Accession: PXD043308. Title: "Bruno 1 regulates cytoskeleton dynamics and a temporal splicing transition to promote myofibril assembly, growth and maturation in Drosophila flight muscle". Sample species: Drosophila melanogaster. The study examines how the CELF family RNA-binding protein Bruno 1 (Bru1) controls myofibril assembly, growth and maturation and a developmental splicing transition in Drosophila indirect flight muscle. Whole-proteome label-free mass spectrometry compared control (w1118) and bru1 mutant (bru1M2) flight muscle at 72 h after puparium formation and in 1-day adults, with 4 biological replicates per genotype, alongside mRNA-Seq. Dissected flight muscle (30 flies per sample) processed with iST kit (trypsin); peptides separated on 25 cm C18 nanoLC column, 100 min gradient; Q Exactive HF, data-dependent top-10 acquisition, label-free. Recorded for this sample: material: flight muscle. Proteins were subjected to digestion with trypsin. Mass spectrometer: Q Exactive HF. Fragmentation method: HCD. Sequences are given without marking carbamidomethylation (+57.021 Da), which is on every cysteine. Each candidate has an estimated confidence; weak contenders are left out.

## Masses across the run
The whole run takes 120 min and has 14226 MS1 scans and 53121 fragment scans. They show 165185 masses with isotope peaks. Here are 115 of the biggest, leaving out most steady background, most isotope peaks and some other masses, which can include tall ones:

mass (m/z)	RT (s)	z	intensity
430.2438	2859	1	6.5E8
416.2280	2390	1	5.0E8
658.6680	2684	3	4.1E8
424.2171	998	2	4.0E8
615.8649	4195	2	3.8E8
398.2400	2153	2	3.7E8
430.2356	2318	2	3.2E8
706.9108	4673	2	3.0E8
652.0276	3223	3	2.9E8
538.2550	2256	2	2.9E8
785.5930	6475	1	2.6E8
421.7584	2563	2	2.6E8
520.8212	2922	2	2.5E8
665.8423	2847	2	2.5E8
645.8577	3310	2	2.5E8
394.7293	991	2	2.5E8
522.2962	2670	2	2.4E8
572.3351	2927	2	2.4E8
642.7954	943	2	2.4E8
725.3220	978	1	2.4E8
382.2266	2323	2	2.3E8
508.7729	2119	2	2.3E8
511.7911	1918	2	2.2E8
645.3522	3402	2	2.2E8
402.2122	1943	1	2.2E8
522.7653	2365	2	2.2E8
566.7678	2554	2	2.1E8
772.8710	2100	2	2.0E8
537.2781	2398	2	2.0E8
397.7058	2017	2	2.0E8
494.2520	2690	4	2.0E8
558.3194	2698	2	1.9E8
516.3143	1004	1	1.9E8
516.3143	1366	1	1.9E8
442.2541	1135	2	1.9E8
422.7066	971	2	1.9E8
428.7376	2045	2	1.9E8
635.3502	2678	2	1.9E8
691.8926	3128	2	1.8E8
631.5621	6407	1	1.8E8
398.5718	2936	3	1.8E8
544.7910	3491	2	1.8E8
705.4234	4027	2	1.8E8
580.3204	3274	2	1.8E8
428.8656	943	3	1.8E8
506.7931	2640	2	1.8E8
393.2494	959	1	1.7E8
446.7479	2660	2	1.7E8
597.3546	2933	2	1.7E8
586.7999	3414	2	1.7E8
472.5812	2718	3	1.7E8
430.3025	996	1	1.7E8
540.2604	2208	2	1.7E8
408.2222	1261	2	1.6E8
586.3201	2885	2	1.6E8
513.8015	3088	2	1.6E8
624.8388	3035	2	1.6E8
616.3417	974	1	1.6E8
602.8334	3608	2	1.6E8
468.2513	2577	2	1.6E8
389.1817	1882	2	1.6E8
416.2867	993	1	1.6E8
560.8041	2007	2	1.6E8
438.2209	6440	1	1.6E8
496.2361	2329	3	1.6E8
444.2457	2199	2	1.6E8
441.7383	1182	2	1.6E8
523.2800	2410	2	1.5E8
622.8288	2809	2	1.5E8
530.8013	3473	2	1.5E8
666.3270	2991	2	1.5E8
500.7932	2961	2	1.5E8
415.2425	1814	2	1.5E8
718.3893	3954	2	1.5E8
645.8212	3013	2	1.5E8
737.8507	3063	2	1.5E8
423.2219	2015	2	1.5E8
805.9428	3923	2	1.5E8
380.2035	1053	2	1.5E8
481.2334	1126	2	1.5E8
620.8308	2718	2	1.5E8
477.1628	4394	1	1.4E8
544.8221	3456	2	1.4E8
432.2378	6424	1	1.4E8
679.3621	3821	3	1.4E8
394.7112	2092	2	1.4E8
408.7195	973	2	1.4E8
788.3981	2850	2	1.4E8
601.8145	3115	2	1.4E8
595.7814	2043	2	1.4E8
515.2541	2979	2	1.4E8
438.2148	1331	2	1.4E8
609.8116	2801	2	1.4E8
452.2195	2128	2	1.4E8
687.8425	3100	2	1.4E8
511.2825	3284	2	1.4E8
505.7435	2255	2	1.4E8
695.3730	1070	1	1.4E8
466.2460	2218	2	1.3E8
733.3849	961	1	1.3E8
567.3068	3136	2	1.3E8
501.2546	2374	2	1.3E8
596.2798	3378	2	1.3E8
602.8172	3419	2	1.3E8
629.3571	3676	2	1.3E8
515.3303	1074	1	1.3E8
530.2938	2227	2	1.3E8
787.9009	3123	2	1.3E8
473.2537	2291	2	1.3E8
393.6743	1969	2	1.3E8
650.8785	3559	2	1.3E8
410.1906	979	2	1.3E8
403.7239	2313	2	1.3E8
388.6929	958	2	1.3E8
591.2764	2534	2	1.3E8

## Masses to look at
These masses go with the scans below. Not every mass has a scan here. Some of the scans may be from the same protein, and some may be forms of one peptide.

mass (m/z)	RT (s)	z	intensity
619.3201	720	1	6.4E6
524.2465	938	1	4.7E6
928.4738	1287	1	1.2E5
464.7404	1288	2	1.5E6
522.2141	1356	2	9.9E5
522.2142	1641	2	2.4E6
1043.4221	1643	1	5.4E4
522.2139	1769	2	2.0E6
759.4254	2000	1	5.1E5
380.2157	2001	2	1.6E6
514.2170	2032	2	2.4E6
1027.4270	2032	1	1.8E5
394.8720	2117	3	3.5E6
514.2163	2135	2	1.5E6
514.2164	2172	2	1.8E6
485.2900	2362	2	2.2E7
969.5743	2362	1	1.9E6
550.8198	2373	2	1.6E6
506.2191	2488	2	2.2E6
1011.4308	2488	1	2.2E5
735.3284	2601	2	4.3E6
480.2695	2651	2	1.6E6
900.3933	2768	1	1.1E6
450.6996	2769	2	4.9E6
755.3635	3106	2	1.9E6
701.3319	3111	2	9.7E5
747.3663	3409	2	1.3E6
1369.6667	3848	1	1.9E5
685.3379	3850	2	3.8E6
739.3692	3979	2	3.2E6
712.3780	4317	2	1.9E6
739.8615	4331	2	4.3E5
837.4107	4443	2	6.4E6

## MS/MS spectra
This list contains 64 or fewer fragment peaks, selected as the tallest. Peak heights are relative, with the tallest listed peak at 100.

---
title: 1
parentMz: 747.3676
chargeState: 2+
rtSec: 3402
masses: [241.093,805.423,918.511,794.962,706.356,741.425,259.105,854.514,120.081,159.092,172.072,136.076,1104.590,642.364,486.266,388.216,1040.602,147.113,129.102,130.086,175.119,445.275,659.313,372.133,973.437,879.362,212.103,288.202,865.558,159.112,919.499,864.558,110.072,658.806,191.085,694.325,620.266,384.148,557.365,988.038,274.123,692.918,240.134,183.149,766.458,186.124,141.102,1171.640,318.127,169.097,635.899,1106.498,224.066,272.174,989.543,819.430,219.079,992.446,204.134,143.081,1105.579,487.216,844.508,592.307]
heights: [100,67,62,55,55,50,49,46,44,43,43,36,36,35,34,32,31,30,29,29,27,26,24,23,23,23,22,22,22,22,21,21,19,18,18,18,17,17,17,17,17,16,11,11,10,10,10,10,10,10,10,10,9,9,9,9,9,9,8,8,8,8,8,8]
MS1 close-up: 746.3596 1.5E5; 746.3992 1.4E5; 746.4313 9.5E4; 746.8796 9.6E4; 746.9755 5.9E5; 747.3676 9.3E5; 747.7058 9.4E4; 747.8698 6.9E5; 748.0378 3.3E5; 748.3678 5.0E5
Candidate: NGSMWIVNM(+15.99)GQLK
Estimated confidence: confident, 99%
Close rivals: none in contention
Peak identities:
mz,ion
129.102,y1-H2O
130.086,y1-NH3
147.113,y1
159.092,immonium W
172.072,b2
241.093,b3-H2O
259.105,b3
372.133,b4-H2O
445.275,y4
592.307,y5
706.356,y6
741.425,y7-CH4SO
805.423,y7
854.514,y8-CH4SO
918.511,y8
1104.590,y9

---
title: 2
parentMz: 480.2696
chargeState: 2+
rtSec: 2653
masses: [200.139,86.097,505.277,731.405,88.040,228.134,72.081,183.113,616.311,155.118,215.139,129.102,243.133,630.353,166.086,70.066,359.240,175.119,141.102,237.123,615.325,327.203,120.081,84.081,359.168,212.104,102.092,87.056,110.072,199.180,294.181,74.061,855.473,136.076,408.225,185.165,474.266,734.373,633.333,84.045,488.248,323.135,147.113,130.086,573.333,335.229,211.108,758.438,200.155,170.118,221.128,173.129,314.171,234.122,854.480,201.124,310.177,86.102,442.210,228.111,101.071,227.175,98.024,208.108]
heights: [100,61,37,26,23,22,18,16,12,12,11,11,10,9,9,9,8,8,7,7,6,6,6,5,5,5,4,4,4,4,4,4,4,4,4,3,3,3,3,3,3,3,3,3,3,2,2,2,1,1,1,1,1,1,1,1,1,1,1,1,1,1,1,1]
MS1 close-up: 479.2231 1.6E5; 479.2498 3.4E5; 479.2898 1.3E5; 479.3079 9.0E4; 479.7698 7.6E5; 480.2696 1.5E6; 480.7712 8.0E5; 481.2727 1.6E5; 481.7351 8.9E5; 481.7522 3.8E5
Candidate: NLVQPNFK
Estimated confidence: confident, 99%
Close rivals: none in contention
Peak identities:
mz,ion
70.066,immonium P
72.081,immonium V
84.045,immonium Q-NH3
84.081,immonium K-NH3
86.097,immonium L/I
87.056,a1
101.071,immonium Q
120.081,immonium F
129.102,y1-H2O
130.086,y1-NH3
147.113,y1
200.139,a2
211.108,b2-NH3
212.104,internal PN
228.134,b2
294.181,y2
310.177,b3-NH3
327.203,b3
408.225,y3
488.248,y4-NH3
505.277,y4
616.311,y5-NH3
633.333,y5

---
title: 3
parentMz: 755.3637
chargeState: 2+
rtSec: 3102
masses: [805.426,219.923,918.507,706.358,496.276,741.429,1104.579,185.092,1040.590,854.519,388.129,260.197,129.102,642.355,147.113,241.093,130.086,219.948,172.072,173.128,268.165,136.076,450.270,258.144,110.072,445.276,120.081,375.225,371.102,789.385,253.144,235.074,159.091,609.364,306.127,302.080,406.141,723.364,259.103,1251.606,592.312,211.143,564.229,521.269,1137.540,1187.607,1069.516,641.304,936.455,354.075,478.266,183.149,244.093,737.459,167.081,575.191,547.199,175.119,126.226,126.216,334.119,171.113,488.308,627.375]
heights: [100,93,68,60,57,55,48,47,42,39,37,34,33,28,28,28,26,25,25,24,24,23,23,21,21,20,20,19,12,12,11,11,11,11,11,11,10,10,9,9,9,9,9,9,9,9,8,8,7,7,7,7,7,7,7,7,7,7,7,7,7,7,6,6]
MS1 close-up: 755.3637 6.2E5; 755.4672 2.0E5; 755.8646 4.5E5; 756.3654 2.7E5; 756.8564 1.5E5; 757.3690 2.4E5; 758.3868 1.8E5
Against scan 1, the neutral mass is about 15.99 Da heavier. Shared peaks include that scan's b3, y1, y4, y5, y6, y7, y8 and y9.
Candidate: NGSM(+15.99)WIVNM(+15.99)GQLK
Estimated confidence: confident, 99%
Close rivals: none in contention
Peak identities:
mz,ion
129.102,y1-H2O
130.086,y1-NH3
147.113,y1
159.091,immonium W
172.072,b2
241.093,b3-H2O
259.103,b3
260.197,y2
388.129,b4-H2O
406.141,b4
445.276,y4
575.191,b5-NH3
592.312,y5
641.304,b6-CH4SO
642.355,y6-CH4SO
706.358,y6
723.364,parent-CH4SO 2+
741.429,y7-CH4SO
805.426,y7
918.507,y8
1040.590,y9-CH4SO
1104.579,y9
1251.606,y10

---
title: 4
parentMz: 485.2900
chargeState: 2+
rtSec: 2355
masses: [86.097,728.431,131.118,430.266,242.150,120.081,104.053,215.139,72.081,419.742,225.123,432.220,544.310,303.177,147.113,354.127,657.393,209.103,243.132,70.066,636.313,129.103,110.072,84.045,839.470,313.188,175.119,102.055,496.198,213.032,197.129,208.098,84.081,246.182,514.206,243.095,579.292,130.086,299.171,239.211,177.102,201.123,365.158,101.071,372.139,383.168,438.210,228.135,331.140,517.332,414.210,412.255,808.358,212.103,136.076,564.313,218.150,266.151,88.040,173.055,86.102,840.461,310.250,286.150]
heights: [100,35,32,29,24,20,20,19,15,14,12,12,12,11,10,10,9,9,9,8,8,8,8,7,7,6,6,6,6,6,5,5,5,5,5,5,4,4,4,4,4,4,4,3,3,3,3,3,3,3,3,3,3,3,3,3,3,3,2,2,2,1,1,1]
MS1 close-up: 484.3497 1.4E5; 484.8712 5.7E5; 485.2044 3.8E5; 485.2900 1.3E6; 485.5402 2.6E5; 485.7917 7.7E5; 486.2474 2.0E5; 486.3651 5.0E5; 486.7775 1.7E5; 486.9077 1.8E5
Candidate: LQAINPSVK
Estimated confidence: confident, 99%
Close rivals: none in contention
Peak identities:
mz,ion
70.066,immonium P
72.081,immonium V
84.045,immonium Q-NH3
84.081,immonium K-NH3
86.097,immonium L/I
101.071,immonium Q
129.103,y1-H2O
130.086,y1-NH3
147.113,y1
212.103,internal NP
225.123,b2-NH3
228.135,internal IN
242.150,b2
246.182,y2
299.171,internal AIN
313.188,b3
412.255,y4-H2O
419.742,y8-H2O 2+
430.266,y4
544.310,y5
657.393,y6
728.431,y7
839.470,y8-NH3

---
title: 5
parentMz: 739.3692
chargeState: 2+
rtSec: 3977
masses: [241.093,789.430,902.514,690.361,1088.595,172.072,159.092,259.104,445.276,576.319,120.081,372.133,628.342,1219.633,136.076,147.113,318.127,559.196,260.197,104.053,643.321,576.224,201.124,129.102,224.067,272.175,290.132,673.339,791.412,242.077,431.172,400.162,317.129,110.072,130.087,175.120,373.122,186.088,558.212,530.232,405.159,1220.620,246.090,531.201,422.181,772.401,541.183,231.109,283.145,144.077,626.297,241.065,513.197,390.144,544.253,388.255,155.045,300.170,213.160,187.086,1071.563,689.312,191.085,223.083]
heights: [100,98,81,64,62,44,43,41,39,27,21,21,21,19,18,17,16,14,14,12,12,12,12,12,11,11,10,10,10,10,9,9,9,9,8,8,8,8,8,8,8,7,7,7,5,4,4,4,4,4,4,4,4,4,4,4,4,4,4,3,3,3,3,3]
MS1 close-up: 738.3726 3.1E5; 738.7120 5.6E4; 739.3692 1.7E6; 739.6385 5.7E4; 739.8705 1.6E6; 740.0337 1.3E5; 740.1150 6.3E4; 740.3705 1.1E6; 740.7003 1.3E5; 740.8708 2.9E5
Compared with scan 1, this peptide measures about 16.00 Da lighter. Recurring here: that scan's b2, b3, y1 and y4. Shifted by that mass: scan 1's y5 to 576.319, y6 to 690.361, y7 to 789.430, y8 to 902.514, y9 to 1088.595.
Candidate: NGSMWIVNMGQLK
Estimated confidence: confident, 99%
Close rivals: none in contention
Peak identities:
mz,ion
104.053,immonium M
129.102,y1-H2O
130.087,y1-NH3
144.077,a2
147.113,y1
155.045,b2-NH3
159.092,immonium W
172.072,b2
186.088,internal GQ
213.160,internal IV
231.109,a3
241.093,b3-H2O
242.077,b3-NH3
246.090,internal NM
259.104,b3
260.197,y2
272.175,internal WI-CO
290.132,internal MW-CO
300.170,internal WI
317.129,internal MGQ
318.127,internal MW
372.133,b4-H2O
373.122,b4-NH3
388.255,y3
390.144,b4
405.159,internal SMW
431.172,internal NMGQ
445.276,y4
558.212,b5-H2O
559.196,b5-NH3
576.224,b5
576.319,y5
673.339,y6-NH3
689.312,b6
690.361,y6
772.401,y7-NH3
789.430,y7
902.514,y8
1071.563,y9-NH3
1088.595,y9
1219.633,y10

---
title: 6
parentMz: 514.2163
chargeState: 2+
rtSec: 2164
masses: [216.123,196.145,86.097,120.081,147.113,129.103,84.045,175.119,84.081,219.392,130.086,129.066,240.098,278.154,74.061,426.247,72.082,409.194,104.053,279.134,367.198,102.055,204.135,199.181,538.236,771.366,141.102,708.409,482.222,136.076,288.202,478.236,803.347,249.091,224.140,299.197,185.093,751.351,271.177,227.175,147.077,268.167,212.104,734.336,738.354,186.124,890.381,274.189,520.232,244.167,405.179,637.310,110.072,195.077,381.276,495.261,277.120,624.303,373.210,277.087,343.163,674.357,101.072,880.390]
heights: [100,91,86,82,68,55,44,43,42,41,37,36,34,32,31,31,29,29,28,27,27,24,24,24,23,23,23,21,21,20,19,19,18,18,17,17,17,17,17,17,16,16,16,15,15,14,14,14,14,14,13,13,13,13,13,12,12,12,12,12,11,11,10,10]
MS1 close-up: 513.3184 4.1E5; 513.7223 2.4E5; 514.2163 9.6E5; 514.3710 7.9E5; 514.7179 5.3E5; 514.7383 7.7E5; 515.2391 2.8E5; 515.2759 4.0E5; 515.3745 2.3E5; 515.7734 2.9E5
Candidate: M(+15.99)ENVEMMK
Estimated confidence: confident, 99%
Close rivals: none in contention
Peak identities:
mz,ion
72.082,immonium V
84.045,immonium E-H2O
84.081,immonium K-NH3
102.055,immonium E
104.053,immonium M
129.103,y1-H2O
130.086,y1-NH3
147.113,y1
249.091,a2
277.087,b2
278.154,y2
409.194,y3
520.232,y4-H2O
538.236,y4
637.310,y5
751.351,y6
880.390,y7
Further peaks fit a co-eluting peptide: EQFEQYGK, 2+, precursor 514.74. Ions: y2 204.135, y3 367.198, b3 405.179, y5 624.303, y6 771.366

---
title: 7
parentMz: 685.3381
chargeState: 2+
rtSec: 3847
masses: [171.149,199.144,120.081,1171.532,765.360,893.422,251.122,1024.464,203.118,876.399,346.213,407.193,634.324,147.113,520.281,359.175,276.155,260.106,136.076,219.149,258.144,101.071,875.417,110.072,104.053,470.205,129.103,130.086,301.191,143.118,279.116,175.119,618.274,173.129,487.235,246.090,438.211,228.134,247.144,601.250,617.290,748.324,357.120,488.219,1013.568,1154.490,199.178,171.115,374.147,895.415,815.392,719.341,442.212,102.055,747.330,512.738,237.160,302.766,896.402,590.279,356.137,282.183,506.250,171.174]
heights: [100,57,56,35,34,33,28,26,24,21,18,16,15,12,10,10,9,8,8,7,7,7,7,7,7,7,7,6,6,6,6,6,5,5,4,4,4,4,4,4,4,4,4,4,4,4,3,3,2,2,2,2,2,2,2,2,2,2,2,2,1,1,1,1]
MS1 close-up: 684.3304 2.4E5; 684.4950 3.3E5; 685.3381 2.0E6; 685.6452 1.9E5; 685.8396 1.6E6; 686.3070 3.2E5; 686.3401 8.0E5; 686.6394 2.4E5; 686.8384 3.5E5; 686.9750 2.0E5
Candidate: VVFMQMNLMEK
Estimated confidence: confident, 99%
Close rivals: none in contention
Peak identities:
mz,ion
101.071,immonium Q
102.055,immonium E
104.053,immonium M
120.081,immonium F
129.103,y1-H2O
130.086,y1-NH3
147.113,y1
171.149,a2
199.144,b2
219.149,internal VF-CO
228.134,internal NL
246.090,internal MN
247.144,internal VF
251.122,internal FM-CO
258.144,y2-H2O
260.106,internal MQ
276.155,y2
279.116,internal FM
346.213,b3
359.175,internal MNL
374.147,internal QMN
407.193,y3
438.211,y7-H2O 2+
487.235,internal QMNL
488.219,internal NLME
512.738,y8 2+
520.281,y4
634.324,y5
765.360,y6
875.417,y7-H2O
876.399,y7-NH3
893.422,y7
1024.464,y8
1171.532,y9

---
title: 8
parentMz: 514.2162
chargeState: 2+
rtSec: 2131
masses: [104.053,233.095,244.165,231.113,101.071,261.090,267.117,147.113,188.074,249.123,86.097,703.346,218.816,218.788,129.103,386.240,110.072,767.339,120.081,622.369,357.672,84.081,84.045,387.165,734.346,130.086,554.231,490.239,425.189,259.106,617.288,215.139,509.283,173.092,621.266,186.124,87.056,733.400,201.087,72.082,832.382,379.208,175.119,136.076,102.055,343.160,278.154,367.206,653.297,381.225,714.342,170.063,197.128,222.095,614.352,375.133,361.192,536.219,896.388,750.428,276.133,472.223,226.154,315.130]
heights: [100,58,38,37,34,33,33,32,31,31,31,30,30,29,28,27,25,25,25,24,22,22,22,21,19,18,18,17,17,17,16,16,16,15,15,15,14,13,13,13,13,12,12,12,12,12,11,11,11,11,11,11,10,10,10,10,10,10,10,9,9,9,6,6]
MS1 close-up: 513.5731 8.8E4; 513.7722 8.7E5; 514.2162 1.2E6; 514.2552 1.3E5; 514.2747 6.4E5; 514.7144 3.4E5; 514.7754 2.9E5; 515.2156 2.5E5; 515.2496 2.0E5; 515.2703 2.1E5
Candidate: MENVEM(+15.99)MK
Estimated confidence: fairly confident, 85%
Close rivals: MENVEMM(+15.99)K (doubtful, 15%)
These differ only in where the modification sits.
Peak identities (first sequence):
mz,ion
72.082,immonium V
84.045,immonium E-H2O
84.081,immonium K-NH3
87.056,immonium N
102.055,immonium E
104.053,immonium M
129.103,y1-H2O
130.086,y1-NH3
147.113,y1
233.095,a2
261.090,b2
278.154,y2
343.160,internal ENV
361.192,y3-CH4SO
375.133,b3
425.189,y3
536.219,y4-H2O
554.231,y4
653.297,y5
703.346,y6-CH4SO
767.339,y6
832.382,y7-CH4SO
896.388,y7
Further peaks fit a co-eluting peptide: EFQIQHPK, 2+, precursor 513.77. Ions: y2 244.165, y3 381.225, y4 509.283, y5 622.369, y6 750.428

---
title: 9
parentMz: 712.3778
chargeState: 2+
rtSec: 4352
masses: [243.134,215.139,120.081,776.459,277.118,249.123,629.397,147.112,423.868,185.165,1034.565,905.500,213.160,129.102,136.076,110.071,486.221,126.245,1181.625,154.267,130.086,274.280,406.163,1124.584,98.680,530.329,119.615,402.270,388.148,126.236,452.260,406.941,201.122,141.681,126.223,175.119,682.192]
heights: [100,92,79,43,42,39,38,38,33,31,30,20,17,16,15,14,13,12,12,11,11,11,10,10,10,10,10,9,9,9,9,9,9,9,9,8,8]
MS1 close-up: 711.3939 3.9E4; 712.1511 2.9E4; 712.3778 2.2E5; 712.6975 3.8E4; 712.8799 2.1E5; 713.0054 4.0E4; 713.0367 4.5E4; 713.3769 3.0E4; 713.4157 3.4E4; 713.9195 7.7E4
Candidate: LEFEEFVQLAAK
Estimated confidence: confident, 99%
Close rivals: none in contention
Peak identities:
mz,ion
120.081,immonium F
129.102,y1-H2O
130.086,y1-NH3
147.112,y1
201.122,y2-NH3
215.139,a2
243.134,b2
249.123,internal EF-CO
277.118,internal EF
388.148,internal EFE-H2O
402.270,y4
406.163,internal EFE
530.329,y5
629.397,y6
776.459,y7
905.500,y8
1034.565,y9
1181.625,y10

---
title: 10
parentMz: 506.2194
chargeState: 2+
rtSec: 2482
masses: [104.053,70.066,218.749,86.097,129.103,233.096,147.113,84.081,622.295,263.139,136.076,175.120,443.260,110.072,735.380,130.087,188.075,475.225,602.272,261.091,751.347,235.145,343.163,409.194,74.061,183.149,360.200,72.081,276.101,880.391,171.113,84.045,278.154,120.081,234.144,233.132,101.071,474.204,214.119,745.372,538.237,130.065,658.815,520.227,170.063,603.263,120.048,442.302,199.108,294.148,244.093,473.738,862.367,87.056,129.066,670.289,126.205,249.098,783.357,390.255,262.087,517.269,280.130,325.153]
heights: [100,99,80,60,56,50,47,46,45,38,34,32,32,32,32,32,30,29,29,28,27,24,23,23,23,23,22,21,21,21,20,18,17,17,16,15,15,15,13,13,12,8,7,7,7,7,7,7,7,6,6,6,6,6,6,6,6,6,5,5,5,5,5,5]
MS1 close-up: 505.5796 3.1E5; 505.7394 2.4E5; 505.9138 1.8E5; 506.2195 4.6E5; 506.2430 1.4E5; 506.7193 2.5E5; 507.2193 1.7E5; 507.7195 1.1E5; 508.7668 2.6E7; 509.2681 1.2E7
Relative to scan 8, this peptide measures about 15.99 Da lighter. Shared peaks include scan 8's b2, y1 and y2. Moved by the same mass: that scan's y3 to 409.194, y4 to 538.237, y6 to 751.347, y7 to 880.391.
Candidate: MENVEMMK
Estimated confidence: confident, 99%
Close rivals: none in contention
Peak identities:
mz,ion
72.081,immonium V
84.045,immonium E-H2O
84.081,immonium K-NH3
87.056,immonium N
104.053,immonium M
129.103,y1-H2O
130.087,y1-NH3
147.113,y1
233.096,a2
261.091,b2
278.154,y2
325.153,internal ENV-H2O
343.163,internal ENV
409.194,y3
474.204,b4
520.227,y4-H2O
538.237,y4
751.347,y6
880.391,y7

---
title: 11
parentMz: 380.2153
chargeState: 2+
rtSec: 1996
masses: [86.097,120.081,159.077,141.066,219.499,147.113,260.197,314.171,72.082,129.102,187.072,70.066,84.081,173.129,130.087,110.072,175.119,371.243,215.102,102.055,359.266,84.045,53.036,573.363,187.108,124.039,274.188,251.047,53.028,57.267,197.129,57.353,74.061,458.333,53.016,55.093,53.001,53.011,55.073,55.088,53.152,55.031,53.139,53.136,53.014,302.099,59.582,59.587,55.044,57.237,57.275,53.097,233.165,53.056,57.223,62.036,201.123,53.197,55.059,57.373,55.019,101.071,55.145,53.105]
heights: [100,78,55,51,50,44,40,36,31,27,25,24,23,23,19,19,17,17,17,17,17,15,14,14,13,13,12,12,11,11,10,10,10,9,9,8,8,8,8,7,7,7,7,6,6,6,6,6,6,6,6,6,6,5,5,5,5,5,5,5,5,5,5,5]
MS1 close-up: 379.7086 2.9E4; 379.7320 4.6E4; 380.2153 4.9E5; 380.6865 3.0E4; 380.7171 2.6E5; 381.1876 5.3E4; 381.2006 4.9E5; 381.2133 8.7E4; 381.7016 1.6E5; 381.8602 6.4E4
Candidate: GEDVVLK
Estimated confidence: confident, 99%
Close rivals: none in contention
Peak identities:
mz,ion
72.082,immonium V
84.045,immonium E-H2O
84.081,immonium K-NH3
86.097,immonium L/I
102.055,immonium E
129.102,y1-H2O
130.087,y1-NH3
147.113,y1
159.077,a2
187.072,b2
260.197,y2
302.099,b3
314.171,internal DVV
359.266,y3
458.333,y4
573.363,y5

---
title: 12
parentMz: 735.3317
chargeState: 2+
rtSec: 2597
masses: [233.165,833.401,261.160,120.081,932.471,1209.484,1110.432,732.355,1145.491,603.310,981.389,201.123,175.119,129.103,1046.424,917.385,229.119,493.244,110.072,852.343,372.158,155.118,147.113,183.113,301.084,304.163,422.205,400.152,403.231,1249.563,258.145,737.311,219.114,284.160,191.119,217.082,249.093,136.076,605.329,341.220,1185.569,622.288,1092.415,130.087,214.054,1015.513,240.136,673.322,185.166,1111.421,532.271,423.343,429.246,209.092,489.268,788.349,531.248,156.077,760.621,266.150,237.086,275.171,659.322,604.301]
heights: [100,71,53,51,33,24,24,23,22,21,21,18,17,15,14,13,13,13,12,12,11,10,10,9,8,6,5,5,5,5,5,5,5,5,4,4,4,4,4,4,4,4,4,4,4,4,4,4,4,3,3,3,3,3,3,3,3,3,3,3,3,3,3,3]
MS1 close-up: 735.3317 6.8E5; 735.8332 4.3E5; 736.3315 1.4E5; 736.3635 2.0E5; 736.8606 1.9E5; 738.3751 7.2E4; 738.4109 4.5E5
Candidate: FIVEEDDEAM(+15.99)QK
Estimated confidence: fairly confident, 90%
Close rivals: none in contention
Peak identities:
mz,ion
120.081,immonium F
129.103,y1-H2O
130.087,y1-NH3
147.113,y1
201.123,internal VE-CO
229.119,internal VE
233.165,a2
258.145,y2-NH3
261.160,b2
275.171,y2
422.205,y3
429.246,y4-CH4SO
489.268,b4
493.244,y4
622.288,y5
737.311,y6
852.343,y7
917.385,y8-CH4SO
981.389,y8
1046.424,y9-CH4SO
1092.415,y9-H2O
1110.432,y9
1145.491,y10-CH4SO
1209.484,y10

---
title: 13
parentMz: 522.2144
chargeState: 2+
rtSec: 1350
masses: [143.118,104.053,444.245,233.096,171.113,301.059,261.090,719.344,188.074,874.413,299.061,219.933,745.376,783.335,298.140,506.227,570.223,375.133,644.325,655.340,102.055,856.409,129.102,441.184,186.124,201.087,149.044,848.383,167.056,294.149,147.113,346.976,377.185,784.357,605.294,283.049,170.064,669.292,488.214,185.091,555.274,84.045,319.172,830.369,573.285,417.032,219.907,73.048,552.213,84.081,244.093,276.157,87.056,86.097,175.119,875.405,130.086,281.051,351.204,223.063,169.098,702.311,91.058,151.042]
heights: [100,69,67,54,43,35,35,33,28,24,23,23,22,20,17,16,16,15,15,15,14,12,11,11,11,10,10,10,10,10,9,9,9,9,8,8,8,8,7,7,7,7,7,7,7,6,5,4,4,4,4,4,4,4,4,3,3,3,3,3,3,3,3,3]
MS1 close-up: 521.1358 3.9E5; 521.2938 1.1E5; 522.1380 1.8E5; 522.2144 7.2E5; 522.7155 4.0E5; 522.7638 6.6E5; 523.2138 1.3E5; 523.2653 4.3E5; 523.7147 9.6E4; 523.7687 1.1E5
Relative to scan 8, this peptide measures about 16.00 Da heavier. The peaks in common include scan 8's b2, b3 and y1. Shifted by that mass: that scan's y2 to 294.149, y3 to 441.184, y4 to 570.223, y5 to 669.292, y6 to 783.335.
Candidate: MENVEM(+15.99)M(+15.99)K
Estimated confidence: confident, 99%
Close rivals: none in contention
Peak identities:
mz,ion
84.045,immonium E-H2O
84.081,immonium K-NH3
87.056,immonium N
102.055,immonium E
104.053,immonium M
129.102,y1-H2O
130.086,y1-NH3
147.113,y1
233.096,a2
261.090,b2
294.149,y2
375.133,b3
377.185,y3-CH4SO
441.184,y3
506.227,y4-CH4SO
552.213,y4-H2O
570.223,y4
605.294,y5-CH4SO
669.292,y5
719.344,y6-CH4SO
783.335,y6
848.383,y7-CH4SO
Further peaks fit a co-eluting peptide: AVETAEPAEK, 2+, precursor 522.76. Ions: b2 171.113, y2 276.157, y4 444.245, y5 573.285, y6 644.325, y7 745.376, y8 874.413

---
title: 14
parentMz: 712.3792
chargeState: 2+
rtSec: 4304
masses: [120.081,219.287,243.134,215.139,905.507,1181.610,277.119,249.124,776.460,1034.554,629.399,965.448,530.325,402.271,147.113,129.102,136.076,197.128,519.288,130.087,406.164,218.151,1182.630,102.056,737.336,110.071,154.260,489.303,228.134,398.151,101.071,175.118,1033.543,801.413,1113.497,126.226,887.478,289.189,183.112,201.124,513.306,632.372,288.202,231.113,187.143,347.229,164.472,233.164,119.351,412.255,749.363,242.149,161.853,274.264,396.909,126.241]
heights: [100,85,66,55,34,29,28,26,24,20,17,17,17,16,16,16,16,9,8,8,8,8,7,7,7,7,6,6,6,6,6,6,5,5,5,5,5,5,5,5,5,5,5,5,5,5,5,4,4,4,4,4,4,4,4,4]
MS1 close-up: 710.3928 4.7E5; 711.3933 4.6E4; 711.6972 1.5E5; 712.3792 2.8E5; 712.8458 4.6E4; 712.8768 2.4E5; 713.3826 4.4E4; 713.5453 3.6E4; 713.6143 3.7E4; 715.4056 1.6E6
The same precursor as scan 9. Shared peaks include scan 9's y1, y4, y5, y6, y7, y8, y9 and y10.
Candidate: LEFEEFVQLAAK
Estimated confidence: confident, 99%
Close rivals: none in contention
Peak identities:
mz,ion
101.071,immonium Q
102.056,immonium E
120.081,immonium F
129.102,y1-H2O
130.087,y1-NH3
147.113,y1
201.124,y2-NH3
215.139,a2
218.151,y2
228.134,internal VQ
242.149,internal QL
243.134,b2
249.124,internal EF-CO
277.119,internal EF
289.189,y3
402.271,y4
406.164,internal EFE
412.255,internal VQLA
513.306,y5-NH3
530.325,y5
629.399,y6
776.460,y7
905.507,y8
1034.554,y9
1181.610,y10

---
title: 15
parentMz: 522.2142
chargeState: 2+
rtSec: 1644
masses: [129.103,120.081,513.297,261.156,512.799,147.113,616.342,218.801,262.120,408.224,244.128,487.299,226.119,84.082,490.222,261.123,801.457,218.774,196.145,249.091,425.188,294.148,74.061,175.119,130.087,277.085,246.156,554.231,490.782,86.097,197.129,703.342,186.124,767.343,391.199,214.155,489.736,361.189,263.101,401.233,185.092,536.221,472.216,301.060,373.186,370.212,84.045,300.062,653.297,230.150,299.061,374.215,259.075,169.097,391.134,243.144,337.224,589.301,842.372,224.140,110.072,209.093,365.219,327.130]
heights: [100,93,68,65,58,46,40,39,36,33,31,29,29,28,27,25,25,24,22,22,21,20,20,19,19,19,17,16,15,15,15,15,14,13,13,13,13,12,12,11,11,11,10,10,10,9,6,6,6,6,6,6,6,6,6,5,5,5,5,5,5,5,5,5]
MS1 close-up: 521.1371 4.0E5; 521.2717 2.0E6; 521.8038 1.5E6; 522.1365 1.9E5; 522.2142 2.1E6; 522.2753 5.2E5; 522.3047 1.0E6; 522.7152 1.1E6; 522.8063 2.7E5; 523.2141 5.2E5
Relative to scan 6, the neutral mass is about 16.00 Da heavier. Shared peaks include scan 6's b2 and y1. Shifted by that mass: scan 6's y2 to 294.148, y3 to 425.188, y4 to 554.231, y5 to 653.297, y6 to 767.343.
Candidate: M(+15.99)ENVEMM(+15.99)K
Estimated confidence: fairly confident, 95%
Close rivals: none in contention
Peak identities:
mz,ion
84.045,immonium E-H2O
84.082,immonium K-NH3
129.103,y1-H2O
130.087,y1-NH3
147.113,y1
230.150,y2-CH4SO
249.091,a2
259.075,b2-H2O
277.085,b2
294.148,y2
327.130,b3-CH4SO
361.189,y3-CH4SO
425.188,y3
536.221,y4-H2O
554.231,y4
589.301,y5-CH4SO
653.297,y5
703.342,y6-CH4SO
767.343,y6

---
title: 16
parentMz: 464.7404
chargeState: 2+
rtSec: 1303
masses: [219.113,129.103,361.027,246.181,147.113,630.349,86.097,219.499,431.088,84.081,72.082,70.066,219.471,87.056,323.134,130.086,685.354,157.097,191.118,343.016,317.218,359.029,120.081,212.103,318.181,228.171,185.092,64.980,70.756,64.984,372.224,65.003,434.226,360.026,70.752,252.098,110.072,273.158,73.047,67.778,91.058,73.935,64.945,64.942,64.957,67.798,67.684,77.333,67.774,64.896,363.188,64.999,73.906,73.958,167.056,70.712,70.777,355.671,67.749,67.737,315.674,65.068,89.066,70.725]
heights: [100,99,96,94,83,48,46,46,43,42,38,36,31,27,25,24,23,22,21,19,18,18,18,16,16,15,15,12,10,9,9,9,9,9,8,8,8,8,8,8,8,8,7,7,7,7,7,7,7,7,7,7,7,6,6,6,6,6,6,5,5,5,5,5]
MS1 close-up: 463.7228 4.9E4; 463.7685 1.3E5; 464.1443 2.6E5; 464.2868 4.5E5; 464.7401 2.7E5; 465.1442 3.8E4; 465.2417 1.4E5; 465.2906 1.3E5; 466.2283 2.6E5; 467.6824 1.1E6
Candidate: SPNPVASEK
Estimated confidence: confident, 99%
Close rivals: none in contention
Peak identities:
mz,ion
70.066,immonium P
72.082,immonium V
84.081,immonium K-NH3
87.056,immonium N
129.103,y1-H2O
130.086,y1-NH3
147.113,y1
157.097,a2
185.092,b2
315.674,y6 2+
363.188,y3
434.226,y4
630.349,y6

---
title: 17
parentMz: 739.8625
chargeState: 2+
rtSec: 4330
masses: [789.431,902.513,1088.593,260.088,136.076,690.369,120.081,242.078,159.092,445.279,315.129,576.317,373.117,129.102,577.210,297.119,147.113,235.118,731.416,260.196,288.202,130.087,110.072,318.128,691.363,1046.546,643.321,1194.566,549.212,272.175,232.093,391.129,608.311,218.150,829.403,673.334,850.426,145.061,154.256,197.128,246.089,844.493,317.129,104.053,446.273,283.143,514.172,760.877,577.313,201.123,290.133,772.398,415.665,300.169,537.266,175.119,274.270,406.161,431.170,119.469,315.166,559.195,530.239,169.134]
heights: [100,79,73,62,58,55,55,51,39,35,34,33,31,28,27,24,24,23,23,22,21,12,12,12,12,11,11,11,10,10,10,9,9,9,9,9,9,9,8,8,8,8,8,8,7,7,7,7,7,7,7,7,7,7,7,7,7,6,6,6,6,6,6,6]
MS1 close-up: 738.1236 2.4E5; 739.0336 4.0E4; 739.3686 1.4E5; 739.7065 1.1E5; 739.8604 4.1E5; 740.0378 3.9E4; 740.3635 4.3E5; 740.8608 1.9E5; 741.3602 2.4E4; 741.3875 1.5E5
Compared with scan 5, the neutral mass is about 0.99 Da heavier. Recurring here: scan 5's y1, y2, y4, y5, y7, y8 and y9. Moved by the same mass: scan 5's b3 to 260.088, b4 to 391.129, b5 to 577.210.
Candidate: N(+0.98)GSMWIVNMGQLK
Estimated confidence: confident, 99%
Close rivals: none in contention
Peak identities:
mz,ion
104.053,immonium M
129.102,y1-H2O
130.087,y1-NH3
145.061,a2
147.113,y1
159.092,immonium W
232.093,a3
242.078,b3-H2O
246.089,internal NM
260.088,b3
260.196,y2
272.175,internal WI-CO
290.133,internal MW-CO
300.169,internal WI
317.129,internal MGQ
318.128,internal MW
373.117,b4-H2O
391.129,b4
431.170,internal NMGQ
445.279,y4
549.212,a5
559.195,b5-H2O
576.317,y5
577.210,b5
673.334,y6-NH3
772.398,y7-NH3
789.431,y7
902.513,y8
1088.593,y9

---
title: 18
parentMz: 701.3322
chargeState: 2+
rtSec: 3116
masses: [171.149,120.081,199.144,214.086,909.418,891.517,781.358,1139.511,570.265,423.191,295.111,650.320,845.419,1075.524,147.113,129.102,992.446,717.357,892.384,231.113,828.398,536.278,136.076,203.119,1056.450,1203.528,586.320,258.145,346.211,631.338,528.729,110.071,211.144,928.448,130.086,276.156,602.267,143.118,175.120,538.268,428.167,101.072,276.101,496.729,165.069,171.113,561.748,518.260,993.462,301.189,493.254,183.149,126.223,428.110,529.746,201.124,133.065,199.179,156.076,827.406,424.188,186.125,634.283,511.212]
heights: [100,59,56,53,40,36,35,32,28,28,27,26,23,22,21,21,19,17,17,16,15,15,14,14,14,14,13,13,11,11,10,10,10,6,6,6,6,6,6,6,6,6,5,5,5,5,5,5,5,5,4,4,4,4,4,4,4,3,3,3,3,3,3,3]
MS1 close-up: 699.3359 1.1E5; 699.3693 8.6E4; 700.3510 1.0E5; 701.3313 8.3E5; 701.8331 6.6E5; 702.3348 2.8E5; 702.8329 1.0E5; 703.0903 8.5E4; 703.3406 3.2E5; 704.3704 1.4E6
Against scan 7, the neutral mass is about 31.99 Da heavier. Shared peaks include scan 7's b2, b3, y1 and y2. Shifted by that mass, divided by the ion's charge: scan 7's y8 to 1056.450, y8 2+ to 528.729, y9 to 1203.528.
Candidate: VVFM(+15.99)QMNLM(+15.99)EK
Estimated confidence: confident, 99%
Close rivals: none in contention
Peak identities:
mz,ion
101.072,immonium Q
120.081,immonium F
129.102,y1-H2O
130.086,y1-NH3
147.113,y1
171.149,a2
199.144,b2
258.145,y2-H2O
276.101,internal M(+15.99)Q
276.156,y2
295.111,internal FM(+15.99)
346.211,b3
423.191,y3
493.254,b4
496.729,y8-CH4SO 2+
518.260,y4-H2O
528.729,y8 2+
536.278,y4
570.265,y9-CH4SO 2+
586.320,y5-CH4SO
602.267,y9 2+
650.320,y5
717.357,y6-CH4SO
781.358,y6
845.419,y7-CH4SO
892.384,y7-NH3
909.418,y7
1056.450,y8
1203.528,y9

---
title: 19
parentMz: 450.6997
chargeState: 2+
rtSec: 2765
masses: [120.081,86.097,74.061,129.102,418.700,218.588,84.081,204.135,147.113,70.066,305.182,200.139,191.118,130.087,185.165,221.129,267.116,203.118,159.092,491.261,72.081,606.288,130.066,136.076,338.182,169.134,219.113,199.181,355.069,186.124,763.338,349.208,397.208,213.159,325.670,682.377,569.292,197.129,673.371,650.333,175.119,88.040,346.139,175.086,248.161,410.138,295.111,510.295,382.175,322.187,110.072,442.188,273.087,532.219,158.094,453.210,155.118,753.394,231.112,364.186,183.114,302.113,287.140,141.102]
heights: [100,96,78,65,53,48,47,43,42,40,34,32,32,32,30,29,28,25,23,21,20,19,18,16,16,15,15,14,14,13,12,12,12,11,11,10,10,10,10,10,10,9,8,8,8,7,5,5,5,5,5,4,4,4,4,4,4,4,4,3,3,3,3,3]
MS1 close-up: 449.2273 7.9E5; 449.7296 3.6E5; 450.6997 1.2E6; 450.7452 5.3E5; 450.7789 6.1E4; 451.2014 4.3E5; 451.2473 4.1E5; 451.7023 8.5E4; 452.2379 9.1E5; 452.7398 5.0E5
Candidate: M(+15.99)FDWTGK
Estimated confidence: confident, 99%
Close rivals: none in contention
Peak identities:
mz,ion
74.061,immonium T
84.081,immonium K-NH3
88.040,immonium D
120.081,immonium F
129.102,y1-H2O
130.087,y1-NH3
147.113,y1
159.092,immonium W
186.124,y2-H2O
204.135,y2
231.112,b2-CH4SO
267.116,a2
295.111,b2
305.182,y3
346.139,b3-CH4SO
410.138,b3
418.700,parent-CH4SO 2+
442.188,parent-NH3 2+
491.261,y4
532.219,b4-CH4SO
606.288,y5

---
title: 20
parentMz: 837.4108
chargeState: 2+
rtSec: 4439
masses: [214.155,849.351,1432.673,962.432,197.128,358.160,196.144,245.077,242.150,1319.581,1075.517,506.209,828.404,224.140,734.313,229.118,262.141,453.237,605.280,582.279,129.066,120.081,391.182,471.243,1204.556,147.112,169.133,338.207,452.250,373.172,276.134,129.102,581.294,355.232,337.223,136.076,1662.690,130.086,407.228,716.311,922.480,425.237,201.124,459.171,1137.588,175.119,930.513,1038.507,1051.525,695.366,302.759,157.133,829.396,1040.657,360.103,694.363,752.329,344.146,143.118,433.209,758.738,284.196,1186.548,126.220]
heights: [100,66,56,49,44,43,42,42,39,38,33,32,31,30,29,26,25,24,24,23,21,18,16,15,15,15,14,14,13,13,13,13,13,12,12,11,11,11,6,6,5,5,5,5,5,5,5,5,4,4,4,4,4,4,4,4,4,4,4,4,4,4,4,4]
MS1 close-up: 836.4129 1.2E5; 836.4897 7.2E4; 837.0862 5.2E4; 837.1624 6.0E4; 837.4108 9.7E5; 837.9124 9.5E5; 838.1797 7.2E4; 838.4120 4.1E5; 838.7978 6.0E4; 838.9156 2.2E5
Candidate: QILDELIDEVDEDK
Estimated confidence: confident, 99%
Close rivals: none in contention
Peak identities:
mz,ion
129.102,y1-H2O
130.086,y1-NH3
147.112,y1
201.124,internal LD-CO
214.155,a2
224.140,b2-H2O
229.118,internal LD
242.150,b2
245.077,internal DE
262.141,y2
337.223,b3-H2O
338.207,b3-NH3
344.146,internal DEV
355.232,b3
358.160,internal LDE
360.103,internal DED
373.172,y3-H2O
391.182,y3
452.250,b4-H2O
453.237,b4-NH3
459.171,internal DEVD
471.243,internal ILDE
506.209,y4
581.294,b5-H2O
582.279,b5-NH3
605.280,y5
695.366,b6-NH3
716.311,y6-H2O
734.313,y6
828.404,parent-H2O 2+
849.351,y7
922.480,b8-H2O
962.432,y8
1051.525,b9-H2O
1075.517,y9
1186.548,y10-H2O
1204.556,y10
1319.581,y11
1432.673,y12

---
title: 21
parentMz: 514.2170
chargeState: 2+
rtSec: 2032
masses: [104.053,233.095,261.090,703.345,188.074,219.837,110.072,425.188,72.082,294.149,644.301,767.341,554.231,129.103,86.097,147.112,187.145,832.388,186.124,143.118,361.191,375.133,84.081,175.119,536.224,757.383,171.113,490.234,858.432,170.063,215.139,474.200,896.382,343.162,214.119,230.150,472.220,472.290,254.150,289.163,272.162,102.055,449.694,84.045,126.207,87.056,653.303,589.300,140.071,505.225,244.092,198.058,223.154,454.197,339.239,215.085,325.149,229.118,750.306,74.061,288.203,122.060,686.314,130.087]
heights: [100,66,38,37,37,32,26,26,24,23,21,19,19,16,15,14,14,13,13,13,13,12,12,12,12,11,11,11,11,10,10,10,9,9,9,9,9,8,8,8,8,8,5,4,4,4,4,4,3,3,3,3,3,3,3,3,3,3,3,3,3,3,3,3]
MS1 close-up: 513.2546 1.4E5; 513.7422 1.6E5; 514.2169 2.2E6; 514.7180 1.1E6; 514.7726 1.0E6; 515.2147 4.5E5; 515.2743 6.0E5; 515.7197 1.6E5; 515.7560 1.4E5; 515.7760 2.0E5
Same precursor as scan 8, but 2 min earlier. A modification may sit on another residue here, which would move the fragments between the two sites. Shared peaks include that scan's b2, b3, y1, y3, y4, y5, y6 and y7.
Candidate: MENVEMM(+15.99)K
Estimated confidence: fairly confident, 95%
Close rivals: none in contention
Peak identities:
mz,ion
72.082,immonium V
84.045,immonium E-H2O
84.081,immonium K-NH3
87.056,immonium N
102.055,immonium E
104.053,immonium M
129.103,y1-H2O
130.087,y1-NH3
147.112,y1
186.124,internal NV-CO
214.119,internal NV
229.118,internal VE
230.150,y2-CH4SO
233.095,a2
244.092,internal EN
261.090,b2
294.149,y2
325.149,internal ENV-H2O
343.162,internal ENV
361.191,y3-CH4SO
375.133,b3
425.188,y3
474.200,b4
490.234,y4-CH4SO
536.224,y4-H2O
554.231,y4
589.300,y5-CH4SO
653.303,y5
703.345,y6-CH4SO
750.306,y6-NH3
767.341,y6
832.388,y7-CH4SO
896.382,y7

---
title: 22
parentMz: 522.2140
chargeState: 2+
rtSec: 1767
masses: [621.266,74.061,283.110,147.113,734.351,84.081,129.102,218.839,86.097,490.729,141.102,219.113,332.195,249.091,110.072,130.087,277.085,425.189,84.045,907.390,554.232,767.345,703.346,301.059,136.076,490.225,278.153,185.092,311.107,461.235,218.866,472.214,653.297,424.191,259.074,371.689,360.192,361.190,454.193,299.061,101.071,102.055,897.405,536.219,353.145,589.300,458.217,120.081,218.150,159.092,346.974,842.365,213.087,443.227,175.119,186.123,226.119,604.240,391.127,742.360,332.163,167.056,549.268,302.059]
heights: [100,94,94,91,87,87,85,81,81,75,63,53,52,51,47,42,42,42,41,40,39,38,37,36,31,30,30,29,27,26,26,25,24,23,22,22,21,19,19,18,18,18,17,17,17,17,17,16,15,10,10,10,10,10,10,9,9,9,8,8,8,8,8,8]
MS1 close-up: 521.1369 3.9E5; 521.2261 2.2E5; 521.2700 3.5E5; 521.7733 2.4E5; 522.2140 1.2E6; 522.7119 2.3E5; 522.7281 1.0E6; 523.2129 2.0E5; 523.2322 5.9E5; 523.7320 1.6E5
The same precursor as scan 15, but 2 min later. A modification may sit on another residue here, which would move the fragments between the two sites. Recurring here: that scan's b2, y1, y3, y4, y5 and y6.
Candidate: M(+15.99)ENVEM(+15.99)MK
Estimated confidence: fairly confident, 90%
Close rivals: M(+15.99)ENVEMM(+15.99)K (doubtful, 10%)
These differ only in where the modification sits.
Peak identities (first sequence):
mz,ion
84.045,immonium E-H2O
84.081,immonium K-NH3
102.055,immonium E
129.102,y1-H2O
130.087,y1-NH3
147.113,y1
213.087,b2-CH4SO
249.091,a2
259.074,b2-H2O
277.085,b2
278.153,y2
361.190,y3-CH4SO
391.127,b3
425.189,y3
536.219,y4-H2O
554.232,y4
589.300,y5-CH4SO
653.297,y5
703.346,y6-CH4SO
767.345,y6
Further peaks fit a co-eluting peptide: M(+15.99)YICEGQK, 2+, precursor 522.73. Ions: b2 311.107, y3 332.195, b3 424.191, y4 461.235, y5 621.266, y6 734.351

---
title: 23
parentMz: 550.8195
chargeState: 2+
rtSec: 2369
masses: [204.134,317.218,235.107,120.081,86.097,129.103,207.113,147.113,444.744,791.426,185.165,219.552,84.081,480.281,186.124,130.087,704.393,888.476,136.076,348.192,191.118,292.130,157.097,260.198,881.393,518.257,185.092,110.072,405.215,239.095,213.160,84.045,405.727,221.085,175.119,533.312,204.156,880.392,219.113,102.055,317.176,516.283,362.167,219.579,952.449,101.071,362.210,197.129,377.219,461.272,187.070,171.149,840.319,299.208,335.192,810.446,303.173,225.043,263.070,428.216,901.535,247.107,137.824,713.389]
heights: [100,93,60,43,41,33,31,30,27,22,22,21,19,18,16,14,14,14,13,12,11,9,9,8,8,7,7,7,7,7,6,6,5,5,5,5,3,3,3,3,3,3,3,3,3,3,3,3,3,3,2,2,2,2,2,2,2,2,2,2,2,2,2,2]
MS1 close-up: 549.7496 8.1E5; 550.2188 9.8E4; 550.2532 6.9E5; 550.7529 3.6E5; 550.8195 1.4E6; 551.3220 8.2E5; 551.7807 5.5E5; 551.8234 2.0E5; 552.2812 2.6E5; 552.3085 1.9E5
Candidate: VLPSGSVVNTK
Estimated confidence: confident, 99%
Close rivals: none in contention
Peak identities:
mz,ion
84.081,immonium K-NH3
86.097,immonium L/I
129.103,y1-H2O
130.087,y1-NH3
147.113,y1
185.165,a2
213.160,b2
428.216,internal PSGSV
444.744,y9 2+
461.272,y4
704.393,y7
791.426,y8
888.476,y9

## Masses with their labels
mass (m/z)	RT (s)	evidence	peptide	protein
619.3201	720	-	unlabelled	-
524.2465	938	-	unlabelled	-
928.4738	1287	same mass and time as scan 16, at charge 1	SPNPVASEK	babos
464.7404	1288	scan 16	SPNPVASEK	babos
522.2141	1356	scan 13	MENVEM(+15.99)M(+15.99)K	Fbp2
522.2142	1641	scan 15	M(+15.99)ENVEMM(+15.99)K	Fbp2
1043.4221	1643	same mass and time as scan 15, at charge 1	M(+15.99)ENVEMM(+15.99)K	Fbp2
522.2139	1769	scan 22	M(+15.99)ENVEM(+15.99)MK (site uncertain)	Fbp2
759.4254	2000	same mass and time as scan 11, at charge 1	GEDVVLK	babos
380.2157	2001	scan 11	GEDVVLK	babos
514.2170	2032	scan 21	MENVEMM(+15.99)K	Fbp2
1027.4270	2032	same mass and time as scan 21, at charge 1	MENVEMM(+15.99)K	Fbp2
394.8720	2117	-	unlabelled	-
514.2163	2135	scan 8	MENVEM(+15.99)MK (site uncertain)	Fbp2
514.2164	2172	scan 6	M(+15.99)ENVEMMK	Fbp2
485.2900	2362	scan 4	LQAINPSVK	Fbp2
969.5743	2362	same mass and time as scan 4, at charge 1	LQAINPSVK	Fbp2
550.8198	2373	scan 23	VLPSGSVVNTK	babos
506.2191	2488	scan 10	MENVEMMK	Fbp2
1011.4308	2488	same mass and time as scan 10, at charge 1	MENVEMMK	Fbp2
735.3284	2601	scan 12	FIVEEDDEAM(+15.99)QK	TpnC47D
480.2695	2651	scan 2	NLVQPNFK	babos
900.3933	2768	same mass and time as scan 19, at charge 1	M(+15.99)FDWTGK	Fbp2
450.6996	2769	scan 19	M(+15.99)FDWTGK	Fbp2
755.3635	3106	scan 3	NGSM(+15.99)WIVNM(+15.99)GQLK	a variant or close relative of Fbp2
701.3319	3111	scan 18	VVFM(+15.99)QMNLM(+15.99)EK	Fbp2
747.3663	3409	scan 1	NGSMWIVNM(+15.99)GQLK	a variant or close relative of Fbp2
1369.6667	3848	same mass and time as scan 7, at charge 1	VVFMQMNLMEK	Fbp2
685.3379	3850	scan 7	VVFMQMNLMEK	Fbp2
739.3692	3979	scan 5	NGSMWIVNMGQLK	a variant or close relative of Fbp2
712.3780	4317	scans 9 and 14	LEFEEFVQLAAK	TpnC47D
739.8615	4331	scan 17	N(+0.98)GSMWIVNMGQLK	a variant or close relative of Fbp2
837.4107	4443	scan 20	QILDELIDEVDEDK	TpnC47D

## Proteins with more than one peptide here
- Scans 1, 3, 4, 5, 6, 7, 8, 10, 13, 15, 17, 18, 19, 21 and 22: 5 peptides of Fat body protein 2 (Fbp2, P54398) or of its close relatives.
- Scans 2, 11, 16 and 23: 4 peptides of Babos, isoform A (babos, Q9W258). These scans cover residues 56-64, 76-82, 110-117 and 141-151 of its 196 residues.
- Scans 9, 12, 14 and 20: 3 peptides of Troponin C, isoform 2 (TpnC47D, P47948). These scans cover residues 50-63 and 67-90 of its 155 residues.